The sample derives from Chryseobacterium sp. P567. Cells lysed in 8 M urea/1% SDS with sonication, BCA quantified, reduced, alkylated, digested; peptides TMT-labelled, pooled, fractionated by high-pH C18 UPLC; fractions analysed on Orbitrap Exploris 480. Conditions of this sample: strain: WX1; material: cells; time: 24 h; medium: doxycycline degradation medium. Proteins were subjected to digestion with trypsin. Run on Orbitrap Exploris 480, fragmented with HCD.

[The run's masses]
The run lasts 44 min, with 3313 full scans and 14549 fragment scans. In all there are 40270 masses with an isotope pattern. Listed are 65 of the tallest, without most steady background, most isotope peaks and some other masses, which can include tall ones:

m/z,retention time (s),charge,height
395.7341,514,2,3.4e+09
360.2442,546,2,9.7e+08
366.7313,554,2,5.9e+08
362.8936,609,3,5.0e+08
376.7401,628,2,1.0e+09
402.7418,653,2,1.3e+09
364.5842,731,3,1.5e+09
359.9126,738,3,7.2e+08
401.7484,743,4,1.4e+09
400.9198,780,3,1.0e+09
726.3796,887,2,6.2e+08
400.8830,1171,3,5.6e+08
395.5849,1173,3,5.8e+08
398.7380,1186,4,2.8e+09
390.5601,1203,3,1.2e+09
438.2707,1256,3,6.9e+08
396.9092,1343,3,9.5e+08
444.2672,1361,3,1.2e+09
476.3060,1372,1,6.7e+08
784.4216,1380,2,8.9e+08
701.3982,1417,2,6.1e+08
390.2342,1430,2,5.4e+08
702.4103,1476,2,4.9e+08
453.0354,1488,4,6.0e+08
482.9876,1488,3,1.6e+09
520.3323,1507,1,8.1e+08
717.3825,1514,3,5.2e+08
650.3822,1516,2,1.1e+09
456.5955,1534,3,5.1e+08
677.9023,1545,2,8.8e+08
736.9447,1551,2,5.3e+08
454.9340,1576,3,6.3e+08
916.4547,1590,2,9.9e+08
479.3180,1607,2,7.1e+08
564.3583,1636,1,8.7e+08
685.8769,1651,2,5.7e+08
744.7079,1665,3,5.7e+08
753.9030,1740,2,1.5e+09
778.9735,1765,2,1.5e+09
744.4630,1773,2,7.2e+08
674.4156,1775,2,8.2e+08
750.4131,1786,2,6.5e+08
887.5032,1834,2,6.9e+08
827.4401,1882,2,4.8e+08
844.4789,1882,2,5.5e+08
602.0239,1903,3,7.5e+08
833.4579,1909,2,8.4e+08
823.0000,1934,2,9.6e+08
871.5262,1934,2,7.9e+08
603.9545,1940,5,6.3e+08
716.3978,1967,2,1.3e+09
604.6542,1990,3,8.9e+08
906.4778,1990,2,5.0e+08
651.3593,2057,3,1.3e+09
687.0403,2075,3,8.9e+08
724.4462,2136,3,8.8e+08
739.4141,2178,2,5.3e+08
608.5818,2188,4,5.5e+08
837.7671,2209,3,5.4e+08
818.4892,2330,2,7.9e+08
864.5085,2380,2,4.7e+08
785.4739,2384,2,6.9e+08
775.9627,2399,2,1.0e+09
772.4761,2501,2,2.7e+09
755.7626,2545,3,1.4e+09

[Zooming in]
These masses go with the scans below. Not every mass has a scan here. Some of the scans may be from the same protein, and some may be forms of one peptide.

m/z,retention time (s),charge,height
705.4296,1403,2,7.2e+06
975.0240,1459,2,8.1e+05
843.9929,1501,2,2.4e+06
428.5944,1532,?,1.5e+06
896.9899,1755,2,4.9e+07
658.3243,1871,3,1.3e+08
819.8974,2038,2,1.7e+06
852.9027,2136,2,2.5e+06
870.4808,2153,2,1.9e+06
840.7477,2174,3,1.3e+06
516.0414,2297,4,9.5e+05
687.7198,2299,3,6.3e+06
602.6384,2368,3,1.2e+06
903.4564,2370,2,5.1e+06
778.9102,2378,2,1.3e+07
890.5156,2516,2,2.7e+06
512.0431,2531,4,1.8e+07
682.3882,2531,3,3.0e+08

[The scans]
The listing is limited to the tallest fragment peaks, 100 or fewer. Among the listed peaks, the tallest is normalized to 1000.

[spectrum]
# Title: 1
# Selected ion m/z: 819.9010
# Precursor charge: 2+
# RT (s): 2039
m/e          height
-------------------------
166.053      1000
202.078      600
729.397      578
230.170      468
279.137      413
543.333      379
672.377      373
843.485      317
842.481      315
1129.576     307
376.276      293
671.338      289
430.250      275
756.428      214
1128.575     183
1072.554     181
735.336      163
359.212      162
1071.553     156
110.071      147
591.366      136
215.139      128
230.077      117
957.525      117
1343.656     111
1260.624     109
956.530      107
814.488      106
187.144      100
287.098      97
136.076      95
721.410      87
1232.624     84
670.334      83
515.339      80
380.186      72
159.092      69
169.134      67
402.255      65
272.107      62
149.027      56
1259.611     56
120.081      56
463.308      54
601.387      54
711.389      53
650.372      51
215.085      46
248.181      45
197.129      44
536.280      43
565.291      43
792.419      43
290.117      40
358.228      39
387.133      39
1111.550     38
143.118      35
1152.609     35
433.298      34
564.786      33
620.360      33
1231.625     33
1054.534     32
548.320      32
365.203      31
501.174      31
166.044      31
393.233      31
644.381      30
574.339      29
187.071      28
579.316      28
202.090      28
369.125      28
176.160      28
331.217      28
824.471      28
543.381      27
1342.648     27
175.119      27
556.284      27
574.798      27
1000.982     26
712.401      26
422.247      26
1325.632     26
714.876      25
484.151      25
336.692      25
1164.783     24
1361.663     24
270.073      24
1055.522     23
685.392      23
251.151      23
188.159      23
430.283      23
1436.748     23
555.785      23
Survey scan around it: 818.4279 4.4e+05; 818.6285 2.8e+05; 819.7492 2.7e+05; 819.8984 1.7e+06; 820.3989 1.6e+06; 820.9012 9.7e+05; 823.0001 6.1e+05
ID: (+229.16)-EAIEGINDGMTLM(+15.99)
Match confidence: secure
Source protein: CoA transferase subunit A (EU348_08690, A0A411DLU1, Chryseobacterium indologenes)
Annotated peaks: [(166.05, "y1"), (279.14, "y2"), (380.19, "y3"), (359.21, "b1"), (430.25, "b2"), (543.33, "b3"), (672.38, "b4"), (729.40, "b5"), (842.48, "b6"), (956.53, "b7"), (1071.55, "b8"), (1128.58, "b9"), (1259.61, "b10"), (215.14, "y2-CH4SO"), (711.39, "b5-H2O"), (824.47, "b6-H2O"), (1054.53, "b8-NH3"), (1111.55, "b9-NH3"), (1342.65, "b11-H2O"), (331.22, "a1"), (402.26, "a2"), (515.34, "a3"), (644.38, "a4"), (814.49, "a6"), (1231.63, "a10"), (187.07, "int. EG"), (230.08, "int. ND"), (272.11, "int. GMT-H2O"), (287.10, "int. NDG"), (290.12, "int. GMT"), (230.17, "whole tag"), (843.49, "b6 isotope"), (957.53, "b7 isotope"), (1072.55, "b8 isotope")]

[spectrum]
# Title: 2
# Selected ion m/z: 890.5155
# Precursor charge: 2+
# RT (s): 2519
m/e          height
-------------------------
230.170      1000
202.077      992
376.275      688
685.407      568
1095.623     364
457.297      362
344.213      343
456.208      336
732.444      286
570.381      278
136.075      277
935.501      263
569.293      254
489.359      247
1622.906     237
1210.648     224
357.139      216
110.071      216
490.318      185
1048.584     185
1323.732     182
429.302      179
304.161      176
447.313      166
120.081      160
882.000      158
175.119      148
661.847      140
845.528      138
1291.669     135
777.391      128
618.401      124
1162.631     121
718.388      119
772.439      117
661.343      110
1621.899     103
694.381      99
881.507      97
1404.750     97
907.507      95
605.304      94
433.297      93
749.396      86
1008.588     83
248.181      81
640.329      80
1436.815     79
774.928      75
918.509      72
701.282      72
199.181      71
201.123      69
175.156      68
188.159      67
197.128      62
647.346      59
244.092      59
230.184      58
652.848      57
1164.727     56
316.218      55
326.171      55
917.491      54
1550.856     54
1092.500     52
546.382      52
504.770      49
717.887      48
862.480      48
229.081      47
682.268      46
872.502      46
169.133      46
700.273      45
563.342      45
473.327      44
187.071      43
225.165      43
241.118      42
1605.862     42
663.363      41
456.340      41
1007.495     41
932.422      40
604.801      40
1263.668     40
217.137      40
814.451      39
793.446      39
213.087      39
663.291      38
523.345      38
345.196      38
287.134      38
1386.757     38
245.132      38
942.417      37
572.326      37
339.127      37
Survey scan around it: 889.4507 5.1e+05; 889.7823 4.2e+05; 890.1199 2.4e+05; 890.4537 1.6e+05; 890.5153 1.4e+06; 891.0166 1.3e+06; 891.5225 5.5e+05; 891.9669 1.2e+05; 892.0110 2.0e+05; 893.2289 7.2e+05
ID: (+229.16)-NLIDSYINELK(+229.16)
Match confidence: secure
Source protein: YicC family protein (EU348_06065, A0A411DK90, Chryseobacterium indologenes)
Annotated peaks: [(376.28, "y1"), (489.36, "y2"), (618.40, "y3"), (732.44, "y4"), (845.53, "y5"), (1008.59, "y6"), (1095.62, "y7"), (1210.65, "y8"), (1323.73, "y9"), (1436.82, "y10"), (344.21, "b1"), (457.30, "b2"), (570.38, "b3"), (685.41, "b4"), (772.44, "b5"), (935.50, "b6"), (1048.58, "b7"), (1162.63, "b8"), (1291.67, "b9"), (1404.75, "b10"), (917.49, "b6-H2O"), (316.22, "a1"), (429.30, "a2"), (907.51, "a6"), (1263.67, "a9"), (881.51, "precursor-H2O++"), (882.00, "precursor-NH3++"), (244.09, "int. NE"), (136.08, "immonium Y"), (230.17, "whole tag")]

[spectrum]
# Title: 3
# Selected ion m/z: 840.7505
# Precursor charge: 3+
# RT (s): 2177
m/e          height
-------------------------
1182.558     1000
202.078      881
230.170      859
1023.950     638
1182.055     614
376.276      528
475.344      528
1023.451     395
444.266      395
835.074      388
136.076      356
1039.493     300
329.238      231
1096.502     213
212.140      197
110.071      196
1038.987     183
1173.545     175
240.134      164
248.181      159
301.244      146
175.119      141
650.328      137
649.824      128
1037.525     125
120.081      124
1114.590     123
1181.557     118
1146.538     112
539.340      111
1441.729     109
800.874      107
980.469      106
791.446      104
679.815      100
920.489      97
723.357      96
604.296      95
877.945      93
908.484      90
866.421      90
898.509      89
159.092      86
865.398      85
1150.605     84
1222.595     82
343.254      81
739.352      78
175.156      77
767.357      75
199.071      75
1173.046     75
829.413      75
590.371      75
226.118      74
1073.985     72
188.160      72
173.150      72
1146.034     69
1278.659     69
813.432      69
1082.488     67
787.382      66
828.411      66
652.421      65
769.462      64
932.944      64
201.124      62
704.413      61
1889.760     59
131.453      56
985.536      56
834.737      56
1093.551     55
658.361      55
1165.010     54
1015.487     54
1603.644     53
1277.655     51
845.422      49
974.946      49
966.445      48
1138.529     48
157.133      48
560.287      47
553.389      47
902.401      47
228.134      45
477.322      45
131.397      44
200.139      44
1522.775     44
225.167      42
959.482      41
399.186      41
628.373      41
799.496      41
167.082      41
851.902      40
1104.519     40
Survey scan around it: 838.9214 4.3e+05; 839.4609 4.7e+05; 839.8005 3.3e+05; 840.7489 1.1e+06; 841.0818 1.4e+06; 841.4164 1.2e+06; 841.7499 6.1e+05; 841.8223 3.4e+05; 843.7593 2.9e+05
ID: none found

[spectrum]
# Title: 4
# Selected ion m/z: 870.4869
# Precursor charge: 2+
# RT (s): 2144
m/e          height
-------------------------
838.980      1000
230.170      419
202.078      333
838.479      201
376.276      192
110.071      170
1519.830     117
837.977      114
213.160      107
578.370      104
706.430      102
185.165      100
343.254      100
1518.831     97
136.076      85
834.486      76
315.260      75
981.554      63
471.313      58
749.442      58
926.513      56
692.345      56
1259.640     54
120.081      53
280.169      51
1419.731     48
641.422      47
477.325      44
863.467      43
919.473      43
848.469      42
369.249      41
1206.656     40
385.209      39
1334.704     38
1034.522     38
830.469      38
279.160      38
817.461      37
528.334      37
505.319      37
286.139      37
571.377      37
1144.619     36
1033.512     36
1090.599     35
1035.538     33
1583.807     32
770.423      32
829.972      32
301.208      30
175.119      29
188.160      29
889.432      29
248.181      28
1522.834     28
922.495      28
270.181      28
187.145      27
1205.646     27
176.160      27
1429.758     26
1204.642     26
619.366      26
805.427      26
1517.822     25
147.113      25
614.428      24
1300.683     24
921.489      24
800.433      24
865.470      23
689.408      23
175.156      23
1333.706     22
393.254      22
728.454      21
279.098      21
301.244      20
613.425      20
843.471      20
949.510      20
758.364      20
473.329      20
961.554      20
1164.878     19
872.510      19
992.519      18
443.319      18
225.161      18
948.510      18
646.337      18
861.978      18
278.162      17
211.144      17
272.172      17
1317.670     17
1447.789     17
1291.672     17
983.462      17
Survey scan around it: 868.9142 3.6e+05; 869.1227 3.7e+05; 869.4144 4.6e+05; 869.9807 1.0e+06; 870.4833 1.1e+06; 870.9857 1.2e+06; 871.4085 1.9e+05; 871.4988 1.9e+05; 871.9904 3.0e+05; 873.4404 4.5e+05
ID: (+229.16)-IQGLSM(+15.99)DIMEK(+229.16) via the M+1 peak
Match confidence: favoured
Source protein: Polyribonucleotide nucleotidyltransferase (pnp, A0A411DQJ8, Chryseobacterium indologenes), if the peptide is right
Annotated peaks: [(376.28, "y1"), (505.32, "y2"), (749.44, "y4"), (343.25, "b1"), (471.31, "b2"), (528.33, "b3"), (641.42, "b4"), (728.45, "b5"), (1204.64, "y9-CH4SO"), (926.51, "b7-CH4SO"), (315.26, "a1"), (443.32, "a2"), (613.43, "a4"), (837.98, "precursor-CH4SO++"), (230.17, "whole tag"), (614.43, "a4 isotope"), (838.48, "precursor-CH4SO++ isotope"), (1205.65, "y9-CH4SO isotope"), (1206.66, "y9-CH4SO 2nd isotope")]

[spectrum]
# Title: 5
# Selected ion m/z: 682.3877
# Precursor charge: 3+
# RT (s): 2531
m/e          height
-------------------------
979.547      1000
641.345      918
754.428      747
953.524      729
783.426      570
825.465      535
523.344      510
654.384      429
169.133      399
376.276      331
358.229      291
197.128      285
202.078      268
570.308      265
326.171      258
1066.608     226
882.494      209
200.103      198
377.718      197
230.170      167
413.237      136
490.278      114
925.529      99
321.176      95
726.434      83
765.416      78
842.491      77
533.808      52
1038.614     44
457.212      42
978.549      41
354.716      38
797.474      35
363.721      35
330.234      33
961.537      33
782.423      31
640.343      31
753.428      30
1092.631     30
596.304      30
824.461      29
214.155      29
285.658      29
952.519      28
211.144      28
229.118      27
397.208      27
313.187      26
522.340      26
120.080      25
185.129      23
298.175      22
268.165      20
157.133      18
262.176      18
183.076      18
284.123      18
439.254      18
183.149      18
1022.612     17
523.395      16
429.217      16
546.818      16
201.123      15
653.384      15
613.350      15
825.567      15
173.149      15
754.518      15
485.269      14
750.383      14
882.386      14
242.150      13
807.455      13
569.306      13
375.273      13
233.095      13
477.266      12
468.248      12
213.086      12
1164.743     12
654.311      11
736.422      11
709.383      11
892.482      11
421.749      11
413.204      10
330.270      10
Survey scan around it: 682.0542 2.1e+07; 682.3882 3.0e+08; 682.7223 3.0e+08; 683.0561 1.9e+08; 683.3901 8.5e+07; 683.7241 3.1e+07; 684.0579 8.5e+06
ID: (+229.16)-QPDAIAQLPVEMFK(+229.16)
Match confidence: secure
Source protein: Peptidyl-prolyl cis-trans isomerase (EU348_13940, A0A411DPC2, Chryseobacterium indologenes)
Annotated peaks: [(376.28, "y1"), (523.34, "y2"), (262.18, "y2++"), (654.38, "y3"), (783.43, "y4"), (882.49, "y5"), (979.55, "y6"), (490.28, "y6++"), (1092.63, "y7"), (546.82, "y7++"), (358.23, "b1"), (570.31, "b3"), (641.35, "b4"), (754.43, "b5"), (825.47, "b6"), (953.52, "b7"), (1066.61, "b8"), (765.42, "y4-H2O"), (961.54, "y6-H2O"), (736.42, "b5-H2O"), (807.46, "b6-H2O"), (330.23, "a1"), (613.35, "a4"), (726.43, "a5"), (797.47, "a6"), (925.53, "a7"), (1038.61, "a8"), (157.13, "int. AI-CO"), (169.13, "int. PV-CO"), (183.15, "int. LP-CO"), (185.13, "int. AI"), (197.13, "int. PV"), (200.10, "int. AQ"), (201.12, "int. VE-CO"), (211.14, "int. LP"), (213.09, "int. PD"), (214.16, "int. QL-CO"), (229.12, "int. VE"), (242.15, "int. QL"), (284.12, "int. PDA"), (313.19, "int. IAQ"), (326.17, "int. PVE"), (397.21, "int. PDAI"), (439.25, "int. LPVE"), (457.21, "int. PVEM"), (468.25, "int. PDAIA"), (596.30, "int. PDAIAQ"), (120.08, "immonium F"), (230.17, "whole tag")]

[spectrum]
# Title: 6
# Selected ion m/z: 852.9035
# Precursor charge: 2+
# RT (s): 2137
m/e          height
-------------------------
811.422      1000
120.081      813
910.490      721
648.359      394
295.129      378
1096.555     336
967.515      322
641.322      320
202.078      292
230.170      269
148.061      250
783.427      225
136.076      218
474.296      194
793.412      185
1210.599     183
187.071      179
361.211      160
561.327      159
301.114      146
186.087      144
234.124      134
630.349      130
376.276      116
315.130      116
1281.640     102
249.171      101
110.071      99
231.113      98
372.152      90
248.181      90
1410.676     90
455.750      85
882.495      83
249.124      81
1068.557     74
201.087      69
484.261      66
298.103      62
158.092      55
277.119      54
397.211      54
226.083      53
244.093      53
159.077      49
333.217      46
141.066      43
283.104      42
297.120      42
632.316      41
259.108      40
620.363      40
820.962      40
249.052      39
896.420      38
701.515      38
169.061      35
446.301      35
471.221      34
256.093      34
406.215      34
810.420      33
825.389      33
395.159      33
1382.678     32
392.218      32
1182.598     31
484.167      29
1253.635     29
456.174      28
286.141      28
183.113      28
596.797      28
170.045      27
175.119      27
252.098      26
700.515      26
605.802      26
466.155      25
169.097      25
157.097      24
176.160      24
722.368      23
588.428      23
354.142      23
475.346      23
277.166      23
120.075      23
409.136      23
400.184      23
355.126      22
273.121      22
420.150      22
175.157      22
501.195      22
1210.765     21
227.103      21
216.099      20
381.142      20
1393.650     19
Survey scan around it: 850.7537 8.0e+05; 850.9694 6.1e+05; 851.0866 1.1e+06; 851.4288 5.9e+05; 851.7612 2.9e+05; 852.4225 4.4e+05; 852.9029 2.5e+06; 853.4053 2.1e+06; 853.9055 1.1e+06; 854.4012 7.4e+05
ID: (+229.16)-MISSYVGENAEFE
Match confidence: secure
Source protein: CoA transferase subunit A (EU348_08690, A0A411DLU1, Chryseobacterium indologenes)
Annotated peaks: [(148.06, "y1"), (295.13, "y2"), (361.21, "b1"), (474.30, "b2"), (561.33, "b3"), (648.36, "b4"), (811.42, "b5"), (910.49, "b6"), (967.52, "b7"), (1096.56, "b8"), (1210.60, "b9"), (1281.64, "b10"), (1410.68, "b11"), (277.12, "y2-H2O"), (630.35, "b4-H2O"), (793.41, "b5-H2O"), (1393.65, "b11-NH3"), (333.22, "a1"), (446.30, "a2"), (620.36, "a4"), (783.43, "a5"), (882.50, "a6"), (1068.56, "a8"), (1182.60, "a9"), (1253.64, "a10"), (1382.68, "a11"), (157.10, "int. VG"), (158.09, "int. NA-CO"), (159.08, "int. GE-CO"), (169.06, "int. GE-H2O"), (186.09, "int. NA"), (187.07, "int. GE"), (201.09, "int. AE"), (216.10, "int. EN-CO"), (226.08, "int. EN-H2O"), (244.09, "int. EN"), (283.10, "int. GEN-H2O"), (286.14, "int. VGE"), (297.12, "int. ENA-H2O"), (301.11, "int. GEN"), (315.13, "int. ENA"), (372.15, "int. GENA"), (400.18, "int. VGEN"), (120.08, "immonium F"), (136.08, "immonium Y"), (230.17, "whole tag")]

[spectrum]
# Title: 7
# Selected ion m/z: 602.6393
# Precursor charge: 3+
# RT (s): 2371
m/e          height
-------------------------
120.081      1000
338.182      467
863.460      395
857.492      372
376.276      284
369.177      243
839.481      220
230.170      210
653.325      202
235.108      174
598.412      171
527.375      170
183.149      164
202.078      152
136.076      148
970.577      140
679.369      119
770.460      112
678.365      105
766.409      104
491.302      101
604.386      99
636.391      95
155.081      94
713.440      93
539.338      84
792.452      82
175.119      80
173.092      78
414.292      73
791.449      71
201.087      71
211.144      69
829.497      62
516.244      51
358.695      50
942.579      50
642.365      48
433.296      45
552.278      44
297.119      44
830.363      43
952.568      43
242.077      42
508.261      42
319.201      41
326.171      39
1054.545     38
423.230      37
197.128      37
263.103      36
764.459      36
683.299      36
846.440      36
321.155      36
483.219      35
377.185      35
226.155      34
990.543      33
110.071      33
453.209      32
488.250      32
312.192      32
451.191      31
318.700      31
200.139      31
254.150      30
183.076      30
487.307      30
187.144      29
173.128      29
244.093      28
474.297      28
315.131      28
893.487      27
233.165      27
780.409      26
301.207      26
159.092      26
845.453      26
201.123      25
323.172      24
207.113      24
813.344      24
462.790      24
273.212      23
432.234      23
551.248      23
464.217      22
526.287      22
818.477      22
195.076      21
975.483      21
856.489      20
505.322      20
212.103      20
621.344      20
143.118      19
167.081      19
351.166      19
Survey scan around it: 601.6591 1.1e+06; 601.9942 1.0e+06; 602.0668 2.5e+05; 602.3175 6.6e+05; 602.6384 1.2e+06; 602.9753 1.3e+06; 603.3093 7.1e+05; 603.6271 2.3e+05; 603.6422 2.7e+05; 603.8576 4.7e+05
ID: EANPGVDFLPLTVDYR
Match confidence: secure
Source protein: Polyribonucleotide nucleotidyltransferase (pnp, A0A411DQJ8, Chryseobacterium indologenes)
Annotated peaks: [(175.12, "y1"), (338.18, "y2"), (453.21, "y3"), (552.28, "y4"), (653.33, "y5"), (766.41, "y6"), (863.46, "y7"), (432.23, "y7++"), (201.09, "b2"), (315.13, "b3"), (683.30, "b7"), (830.36, "b8"), (321.16, "y2-NH3"), (845.45, "y7-H2O"), (846.44, "y7-NH3"), (423.23, "y7-H2O++"), (183.08, "b2-H2O"), (297.12, "b3-H2O"), (451.19, "b5-H2O"), (551.25, "b6-NH3"), (813.34, "b8-NH3"), (173.09, "a2"), (254.15, "int. PGV"), (312.19, "int. PLT"), (369.18, "int. PGVD"), (516.24, "int. PGVDF"), (526.29, "int. PLTVD"), (120.08, "immonium F"), (136.08, "immonium Y")]

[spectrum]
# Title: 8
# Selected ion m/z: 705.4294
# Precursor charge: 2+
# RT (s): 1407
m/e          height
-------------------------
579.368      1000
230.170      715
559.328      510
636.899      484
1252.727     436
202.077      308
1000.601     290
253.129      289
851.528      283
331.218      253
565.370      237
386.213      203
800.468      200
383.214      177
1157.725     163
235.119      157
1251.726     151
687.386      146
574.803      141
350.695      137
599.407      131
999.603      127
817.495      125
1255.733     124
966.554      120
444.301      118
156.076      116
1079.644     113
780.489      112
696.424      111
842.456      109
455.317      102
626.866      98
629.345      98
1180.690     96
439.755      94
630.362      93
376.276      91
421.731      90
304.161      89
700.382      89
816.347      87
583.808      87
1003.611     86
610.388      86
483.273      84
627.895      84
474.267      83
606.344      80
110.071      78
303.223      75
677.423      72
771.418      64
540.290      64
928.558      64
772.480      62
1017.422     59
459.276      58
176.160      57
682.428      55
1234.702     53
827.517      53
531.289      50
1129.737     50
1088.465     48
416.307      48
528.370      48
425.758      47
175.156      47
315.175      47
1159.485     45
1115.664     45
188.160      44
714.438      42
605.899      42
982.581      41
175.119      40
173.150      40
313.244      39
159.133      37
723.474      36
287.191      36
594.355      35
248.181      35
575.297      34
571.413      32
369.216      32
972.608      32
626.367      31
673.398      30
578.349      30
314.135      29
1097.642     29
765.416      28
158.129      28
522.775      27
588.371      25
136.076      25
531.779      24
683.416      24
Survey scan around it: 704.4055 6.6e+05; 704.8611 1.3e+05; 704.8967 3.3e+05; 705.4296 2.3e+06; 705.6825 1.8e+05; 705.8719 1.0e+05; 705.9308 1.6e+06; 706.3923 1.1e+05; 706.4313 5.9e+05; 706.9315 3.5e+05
ID: (+229.16)-TIDAGLK(+229.16)PH
Match confidence: secure
Source protein: DNA gyrase/topoisomerase IV subunit A (EU348_10420, A0A411DMK3, Chryseobacterium indologenes)
Annotated peaks: [(156.08, "y1"), (253.13, "y2"), (610.39, "y3"), (723.47, "y4"), (780.49, "y5"), (851.53, "y6"), (966.55, "y7"), (1079.64, "y8"), (331.22, "b1"), (444.30, "b2"), (559.33, "b3"), (630.36, "b4"), (687.39, "b5"), (800.47, "b6"), (1157.73, "b7"), (579.37, "b7++"), (627.90, "b8++"), (235.12, "y2-H2O"), (303.22, "a1"), (416.31, "a2"), (772.48, "a6"), (1129.74, "a7"), (696.42, "precursor-H2O++"), (528.37, "int. GLK(+229.16)"), (599.41, "int. AGLK(+229.16)"), (110.07, "immonium H"), (230.17, "whole tag")]

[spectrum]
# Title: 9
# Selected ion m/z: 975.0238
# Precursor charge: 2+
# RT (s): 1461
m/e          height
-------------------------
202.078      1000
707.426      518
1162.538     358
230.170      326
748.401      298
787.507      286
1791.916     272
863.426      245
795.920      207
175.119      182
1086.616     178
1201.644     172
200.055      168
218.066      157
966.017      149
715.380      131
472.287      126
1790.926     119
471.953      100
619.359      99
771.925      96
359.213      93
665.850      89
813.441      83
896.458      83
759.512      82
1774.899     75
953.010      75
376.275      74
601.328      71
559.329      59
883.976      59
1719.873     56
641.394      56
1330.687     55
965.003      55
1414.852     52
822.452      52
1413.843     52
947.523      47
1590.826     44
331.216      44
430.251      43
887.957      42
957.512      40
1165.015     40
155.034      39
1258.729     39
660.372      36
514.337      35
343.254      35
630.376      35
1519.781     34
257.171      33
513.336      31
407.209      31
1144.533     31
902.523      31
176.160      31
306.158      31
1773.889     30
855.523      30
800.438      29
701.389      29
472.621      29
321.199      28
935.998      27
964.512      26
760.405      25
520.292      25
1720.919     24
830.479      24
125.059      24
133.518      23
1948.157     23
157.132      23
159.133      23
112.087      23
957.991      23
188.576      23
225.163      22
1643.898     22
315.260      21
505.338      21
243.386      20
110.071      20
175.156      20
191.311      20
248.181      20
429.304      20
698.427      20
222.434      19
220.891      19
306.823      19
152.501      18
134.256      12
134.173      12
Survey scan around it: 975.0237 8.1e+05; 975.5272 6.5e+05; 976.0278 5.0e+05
ID: (+229.16)-EAK(+229.16)PSDDEVLTMR
Match confidence: secure
Source protein: Polyribonucleotide nucleotidyltransferase (pnp, A0A411DQJ8, Chryseobacterium indologenes)
Annotated peaks: [(175.12, "y1"), (306.16, "y2"), (407.21, "y3"), (520.29, "y4"), (619.36, "y5"), (748.40, "y6"), (863.43, "y7"), (1162.54, "y10"), (1519.78, "y11"), (760.41, "y11++"), (1590.83, "y12"), (795.92, "y12++"), (359.21, "b1"), (430.25, "b2"), (787.51, "b3"), (1086.62, "b6"), (1201.64, "b7"), (601.33, "b7++"), (1330.69, "b8"), (665.85, "b8++"), (715.38, "b9++"), (771.93, "b10++"), (1643.90, "b11"), (822.45, "b11++"), (887.96, "b12++"), (1144.53, "y10-H2O"), (813.44, "b11-H2O++"), (331.22, "a1"), (759.51, "a3"), (966.02, "precursor-H2O++"), (429.30, "int. AK(+229.16)"), (112.09, "immonium R-NH3"), (230.17, "whole tag")]

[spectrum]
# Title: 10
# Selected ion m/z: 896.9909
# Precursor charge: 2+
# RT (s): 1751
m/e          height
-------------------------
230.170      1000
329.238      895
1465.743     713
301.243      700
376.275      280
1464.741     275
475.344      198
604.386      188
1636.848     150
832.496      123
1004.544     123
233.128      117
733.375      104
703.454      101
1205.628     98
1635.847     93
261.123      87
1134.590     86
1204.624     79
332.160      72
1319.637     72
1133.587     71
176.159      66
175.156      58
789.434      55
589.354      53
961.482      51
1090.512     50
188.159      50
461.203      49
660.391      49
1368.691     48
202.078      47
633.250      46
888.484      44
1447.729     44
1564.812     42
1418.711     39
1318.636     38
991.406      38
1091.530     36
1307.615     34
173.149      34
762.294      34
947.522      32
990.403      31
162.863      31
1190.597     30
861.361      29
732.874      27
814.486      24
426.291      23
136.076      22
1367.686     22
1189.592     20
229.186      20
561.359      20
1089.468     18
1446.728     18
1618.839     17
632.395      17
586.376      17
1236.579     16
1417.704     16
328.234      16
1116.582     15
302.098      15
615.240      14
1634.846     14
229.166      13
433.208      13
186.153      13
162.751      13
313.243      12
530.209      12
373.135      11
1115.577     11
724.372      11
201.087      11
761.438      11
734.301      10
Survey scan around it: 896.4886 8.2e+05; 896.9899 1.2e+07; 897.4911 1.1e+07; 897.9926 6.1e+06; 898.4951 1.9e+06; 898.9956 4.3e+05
ID: (+229.16)-VPYAEGDEVEVK(+229.16)
Match confidence: secure
Source protein: Polyribonucleotide nucleotidyltransferase (pnp, A0A411DQJ8, Chryseobacterium indologenes)
Annotated peaks: [(376.28, "y1"), (475.34, "y2"), (604.39, "y3"), (703.45, "y4"), (832.50, "y5"), (947.52, "y6"), (1004.54, "y7"), (1133.59, "y8"), (1204.62, "y9"), (1367.69, "y10"), (1464.74, "y11"), (732.87, "y11++"), (329.24, "b1"), (426.29, "b2"), (589.35, "b3"), (660.39, "b4"), (789.43, "b5"), (961.48, "b7"), (1189.59, "b9"), (1318.64, "b10"), (1417.70, "b11"), (586.38, "y3-H2O"), (814.49, "y5-H2O"), (1115.58, "y8-H2O"), (1446.73, "y11-H2O"), (301.24, "a1"), (561.36, "a3"), (632.40, "a4"), (761.44, "a5"), (888.48, "precursor-NH3++"), (201.09, "int. AE"), (233.13, "int. PY-CO"), (261.12, "int. PY"), (302.10, "int. EGD"), (332.16, "int. PYA"), (373.14, "int. AEGD"), (461.20, "int. PYAE"), (633.25, "int. PYAEGD"), (136.08, "immonium Y"), (230.17, "whole tag"), (1116.58, "y8-H2O isotope"), (1134.59, "y8 isotope"), (1190.60, "b9 isotope"), (1205.63, "y9 isotope")]

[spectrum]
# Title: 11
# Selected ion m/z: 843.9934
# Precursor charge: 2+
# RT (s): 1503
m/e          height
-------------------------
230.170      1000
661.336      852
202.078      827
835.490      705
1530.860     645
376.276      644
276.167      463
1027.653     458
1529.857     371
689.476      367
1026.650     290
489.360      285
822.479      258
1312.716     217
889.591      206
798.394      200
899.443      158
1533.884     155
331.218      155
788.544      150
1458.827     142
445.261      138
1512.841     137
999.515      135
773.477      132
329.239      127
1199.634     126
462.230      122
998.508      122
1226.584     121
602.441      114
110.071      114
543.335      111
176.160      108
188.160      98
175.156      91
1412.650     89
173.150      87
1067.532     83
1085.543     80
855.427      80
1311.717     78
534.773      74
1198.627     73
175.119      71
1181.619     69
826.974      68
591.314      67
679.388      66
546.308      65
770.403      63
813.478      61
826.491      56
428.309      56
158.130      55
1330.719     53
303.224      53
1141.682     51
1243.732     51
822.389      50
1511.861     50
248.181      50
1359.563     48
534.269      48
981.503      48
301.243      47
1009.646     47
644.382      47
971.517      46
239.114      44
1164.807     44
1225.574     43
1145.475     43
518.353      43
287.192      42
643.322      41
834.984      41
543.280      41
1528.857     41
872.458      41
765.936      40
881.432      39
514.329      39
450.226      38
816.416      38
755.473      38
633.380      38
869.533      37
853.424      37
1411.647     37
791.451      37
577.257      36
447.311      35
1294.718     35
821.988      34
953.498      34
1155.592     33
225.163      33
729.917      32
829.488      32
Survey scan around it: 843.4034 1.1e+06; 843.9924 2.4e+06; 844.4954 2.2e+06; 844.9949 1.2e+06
ID: (+229.16)-TNTDHTVSLLK(+229.16)
Match confidence: secure
Source protein: DNA gyrase/topoisomerase IV subunit A (EU348_10420, A0A411DMK3, Chryseobacterium indologenes)
Annotated peaks: [(376.28, "y1"), (489.36, "y2"), (602.44, "y3"), (689.48, "y4"), (788.54, "y5"), (889.59, "y6"), (1026.65, "y7"), (1141.68, "y8"), (331.22, "b1"), (445.26, "b2"), (546.31, "b3"), (661.34, "b4"), (798.39, "b5"), (899.44, "b6"), (450.23, "b6++"), (998.51, "b7"), (1085.54, "b8"), (543.28, "b8++"), (1198.63, "b9"), (1311.72, "b10"), (643.32, "b4-H2O"), (881.43, "b6-H2O"), (1067.53, "b8-H2O"), (534.27, "b8-H2O++"), (303.22, "a1"), (770.40, "a5"), (834.98, "precursor-H2O++"), (110.07, "immonium H"), (230.17, "whole tag"), (999.52, "b7 isotope")]

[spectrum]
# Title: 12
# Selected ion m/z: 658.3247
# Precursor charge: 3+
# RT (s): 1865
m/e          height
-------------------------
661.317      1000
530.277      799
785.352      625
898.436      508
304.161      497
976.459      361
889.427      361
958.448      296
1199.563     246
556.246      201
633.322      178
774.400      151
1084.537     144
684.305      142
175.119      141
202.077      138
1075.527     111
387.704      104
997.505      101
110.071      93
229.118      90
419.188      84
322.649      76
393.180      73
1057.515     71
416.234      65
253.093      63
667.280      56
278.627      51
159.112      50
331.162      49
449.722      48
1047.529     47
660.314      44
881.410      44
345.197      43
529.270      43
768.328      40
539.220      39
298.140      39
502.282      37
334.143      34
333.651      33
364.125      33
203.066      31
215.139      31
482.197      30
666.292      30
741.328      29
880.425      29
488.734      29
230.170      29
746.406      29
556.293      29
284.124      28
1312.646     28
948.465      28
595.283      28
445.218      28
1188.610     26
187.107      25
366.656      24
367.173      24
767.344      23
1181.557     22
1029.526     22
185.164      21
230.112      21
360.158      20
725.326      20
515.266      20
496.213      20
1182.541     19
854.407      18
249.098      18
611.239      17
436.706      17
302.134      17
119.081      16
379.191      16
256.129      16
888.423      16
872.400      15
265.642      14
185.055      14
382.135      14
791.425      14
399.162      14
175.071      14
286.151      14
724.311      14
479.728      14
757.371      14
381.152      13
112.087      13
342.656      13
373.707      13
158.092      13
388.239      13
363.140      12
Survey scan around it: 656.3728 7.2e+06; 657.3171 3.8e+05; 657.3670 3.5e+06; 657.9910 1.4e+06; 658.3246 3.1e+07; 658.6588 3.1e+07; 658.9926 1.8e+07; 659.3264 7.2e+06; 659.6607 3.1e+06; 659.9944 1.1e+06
ID: (+229.16)-DANMIDSVITQHDER
Match confidence: secure
Source protein: Polyribonucleotide nucleotidyltransferase (pnp, A0A411DQJ8, Chryseobacterium indologenes)
Annotated peaks: [(175.12, "y1"), (304.16, "y2"), (419.19, "y3"), (556.25, "y4"), (278.63, "y4++"), (684.31, "y5"), (342.66, "y5++"), (785.35, "y6"), (393.18, "y6++"), (898.44, "y7"), (449.72, "y7++"), (997.51, "y8"), (1084.54, "y9"), (1199.56, "y10"), (1312.65, "y11"), (345.20, "b1"), (416.23, "b2"), (530.28, "b3"), (661.32, "b4"), (774.40, "b5"), (889.43, "b6"), (976.46, "b7"), (1075.53, "b8"), (1188.61, "b9"), (158.09, "y1-NH3"), (286.15, "y2-H2O"), (539.22, "y4-NH3"), (666.29, "y5-H2O"), (667.28, "y5-NH3"), (333.65, "y5-H2O++"), (334.14, "y5-NH3++"), (767.34, "y6-H2O"), (768.33, "y6-NH3"), (880.43, "y7-H2O"), (881.41, "y7-NH3"), (1181.56, "y10-H2O"), (1182.54, "y10-NH3"), (757.37, "b5-NH3"), (872.40, "b6-NH3"), (958.45, "b7-H2O"), (1057.52, "b8-H2O"), (388.24, "a2"), (502.28, "a3"), (633.32, "a4"), (746.41, "a5"), (948.47, "a7"), (1047.53, "a8"), (159.11, "int. SV-CO"), (175.07, "int. DS-CO"), (185.06, "int. DS-H2O"), (187.11, "int. SV"), (203.07, "int. DS"), (215.14, "int. IT"), (229.12, "int. ID"), (230.11, "int. TQ"), (253.09, "int. HD"), (284.12, "int. DSV-H2O"), (302.13, "int. DSV"), (360.16, "int. MID"), (364.13, "int. HDE-H2O"), (367.17, "int. TQH"), (381.15, "int. QHD"), (382.14, "int. HDE"), (482.20, "int. TQHD"), (110.07, "immonium H"), (112.09, "immonium R-NH3"), (230.17, "whole tag")]

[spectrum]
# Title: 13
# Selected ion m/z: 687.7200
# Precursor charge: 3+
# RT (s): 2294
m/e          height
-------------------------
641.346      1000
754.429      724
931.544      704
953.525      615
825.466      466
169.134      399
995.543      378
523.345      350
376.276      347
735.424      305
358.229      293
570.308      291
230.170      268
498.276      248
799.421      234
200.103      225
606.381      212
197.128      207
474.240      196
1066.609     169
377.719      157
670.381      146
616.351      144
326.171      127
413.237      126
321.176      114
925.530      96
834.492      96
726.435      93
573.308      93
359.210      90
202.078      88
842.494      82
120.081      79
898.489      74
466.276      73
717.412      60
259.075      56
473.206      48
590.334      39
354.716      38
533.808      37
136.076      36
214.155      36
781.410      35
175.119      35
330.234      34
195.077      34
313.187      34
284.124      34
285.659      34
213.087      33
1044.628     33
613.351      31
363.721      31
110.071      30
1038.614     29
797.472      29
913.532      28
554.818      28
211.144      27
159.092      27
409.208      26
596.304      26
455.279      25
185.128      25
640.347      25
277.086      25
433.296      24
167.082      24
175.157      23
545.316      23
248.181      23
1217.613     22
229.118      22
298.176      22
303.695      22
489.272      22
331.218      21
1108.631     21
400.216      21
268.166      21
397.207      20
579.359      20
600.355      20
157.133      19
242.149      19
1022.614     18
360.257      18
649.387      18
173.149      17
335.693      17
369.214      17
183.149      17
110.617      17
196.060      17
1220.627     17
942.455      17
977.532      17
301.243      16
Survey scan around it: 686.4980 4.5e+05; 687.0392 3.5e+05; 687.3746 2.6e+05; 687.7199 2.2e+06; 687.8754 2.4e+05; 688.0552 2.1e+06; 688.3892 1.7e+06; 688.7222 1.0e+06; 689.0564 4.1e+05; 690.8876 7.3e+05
Relative to scan 5, this peptide measures about 16.00 Da heavier. The peaks in common include that scan's b3, b4, b5, b6, b7, b8, y1 and y2. Shifted by that mass, divided by the ion's charge: that scan's y3 to 670.38, y4 to 799.42, y5 to 898.49, y6 to 995.54, y6++ to 498.28.
ID: (+229.16)-QPDAIAQLPVEM(+15.99)FK(+229.16)
Match confidence: secure
Source protein: Peptidyl-prolyl cis-trans isomerase (EU348_13940, A0A411DPC2, Chryseobacterium indologenes)
Annotated peaks: [(376.28, "y1"), (523.35, "y2"), (670.38, "y3"), (335.69, "y3++"), (799.42, "y4"), (400.22, "y4++"), (898.49, "y5"), (995.54, "y6"), (498.28, "y6++"), (1108.63, "y7"), (554.82, "y7++"), (358.23, "b1"), (455.28, "b2"), (570.31, "b3"), (641.35, "b4"), (754.43, "b5"), (825.47, "b6"), (953.53, "b7"), (1066.61, "b8"), (606.38, "y3-CH4SO"), (303.70, "y3-CH4SO++"), (735.42, "y4-CH4SO"), (781.41, "y4-H2O"), (834.49, "y5-CH4SO"), (931.54, "y6-CH4SO"), (977.53, "y6-H2O"), (466.28, "y6-CH4SO++"), (489.27, "y6-H2O++"), (1044.63, "y7-CH4SO"), (330.23, "a1"), (613.35, "a4"), (726.44, "a5"), (797.47, "a6"), (925.53, "a7"), (1038.61, "a8"), (157.13, "int. AI-CO"), (169.13, "int. PV-CO"), (183.15, "int. LP-CO"), (185.13, "int. AI"), (197.13, "int. PV"), (200.10, "int. AQ"), (211.14, "int. LP"), (213.09, "int. PD"), (214.16, "int. QL-CO"), (229.12, "int. VE"), (242.15, "int. QL"), (259.08, "int. EM(+15.99)-H2O"), (277.09, "int. EM(+15.99)"), (284.12, "int. PDA"), (313.19, "int. IAQ"), (326.17, "int. PVE"), (397.21, "int. PDAI"), (473.21, "int. PVEM(+15.99)"), (596.30, "int. PDAIAQ"), (120.08, "immonium F"), (230.17, "whole tag")]

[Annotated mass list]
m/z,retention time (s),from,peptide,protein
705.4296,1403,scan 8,(+229.16)-TIDAGLK(+229.16)PH,DNA gyrase/topoisomerase IV subunit A (A0A411DMK3)
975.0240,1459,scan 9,(+229.16)-EAK(+229.16)PSDDEVLTMR,pnp
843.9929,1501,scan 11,(+229.16)-TNTDHTVSLLK(+229.16),DNA gyrase/topoisomerase IV subunit A (A0A411DMK3)
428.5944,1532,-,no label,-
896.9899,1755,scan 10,(+229.16)-VPYAEGDEVEVK(+229.16),pnp
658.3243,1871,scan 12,(+229.16)-DANMIDSVITQHDER,pnp
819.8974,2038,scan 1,(+229.16)-EAIEGINDGMTLM(+15.99),CoA transferase subunit A (A0A411DLU1)
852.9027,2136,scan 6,(+229.16)-MISSYVGENAEFE,CoA transferase subunit A (A0A411DLU1)
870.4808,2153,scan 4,(+229.16)-IQGLSM(+15.99)DIMEK(+229.16) via the M+1 peak (uncertain),"pnp, if the peptide is right"
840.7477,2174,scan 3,no label,-
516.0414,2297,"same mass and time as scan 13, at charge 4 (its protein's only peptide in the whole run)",(+229.16)-QPDAIAQLPVEM(+15.99)FK(+229.16),Peptidyl-prolyl cis-trans isomerase (A0A411DPC2) (rests on one peptide)
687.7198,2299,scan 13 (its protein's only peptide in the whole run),(+229.16)-QPDAIAQLPVEM(+15.99)FK(+229.16),Peptidyl-prolyl cis-trans isomerase (A0A411DPC2) (rests on one peptide)
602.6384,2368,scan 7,EANPGVDFLPLTVDYR,pnp
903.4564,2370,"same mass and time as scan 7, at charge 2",EANPGVDFLPLTVDYR,pnp
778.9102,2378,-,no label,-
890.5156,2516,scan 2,(+229.16)-NLIDSYINELK(+229.16),YicC family protein (A0A411DK90)
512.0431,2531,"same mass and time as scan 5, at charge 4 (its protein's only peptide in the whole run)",(+229.16)-QPDAIAQLPVEMFK(+229.16),Peptidyl-prolyl cis-trans isomerase (A0A411DPC2) (rests on one peptide)
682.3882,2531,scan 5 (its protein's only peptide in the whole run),(+229.16)-QPDAIAQLPVEMFK(+229.16),Peptidyl-prolyl cis-trans isomerase (A0A411DPC2) (rests on one peptide)

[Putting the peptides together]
- Scans 1 and 6: 2 peptides of CoA transferase subunit A (EU348_08690, A0A411DLU1, Chryseobacterium indologenes). These scans cover residues 11-23 and 74-86 of its 233 residues.
- Scans 7, 9, 10 and 12: 4 peptides of Polyribonucleotide nucleotidyltransferase (pnp, A0A411DQJ8, Chryseobacterium indologenes). These scans cover residues 52-67, 84-96, 369-383 and 673-684 of its 751 residues. Scan 4 may belong here too.
- Scans 8 and 11: 2 peptides of DNA gyrase/topoisomerase IV subunit A (EU348_10420, A0A411DMK3, Chryseobacterium indologenes). These scans cover residues 329-339 and 383-391 of its 863 residues.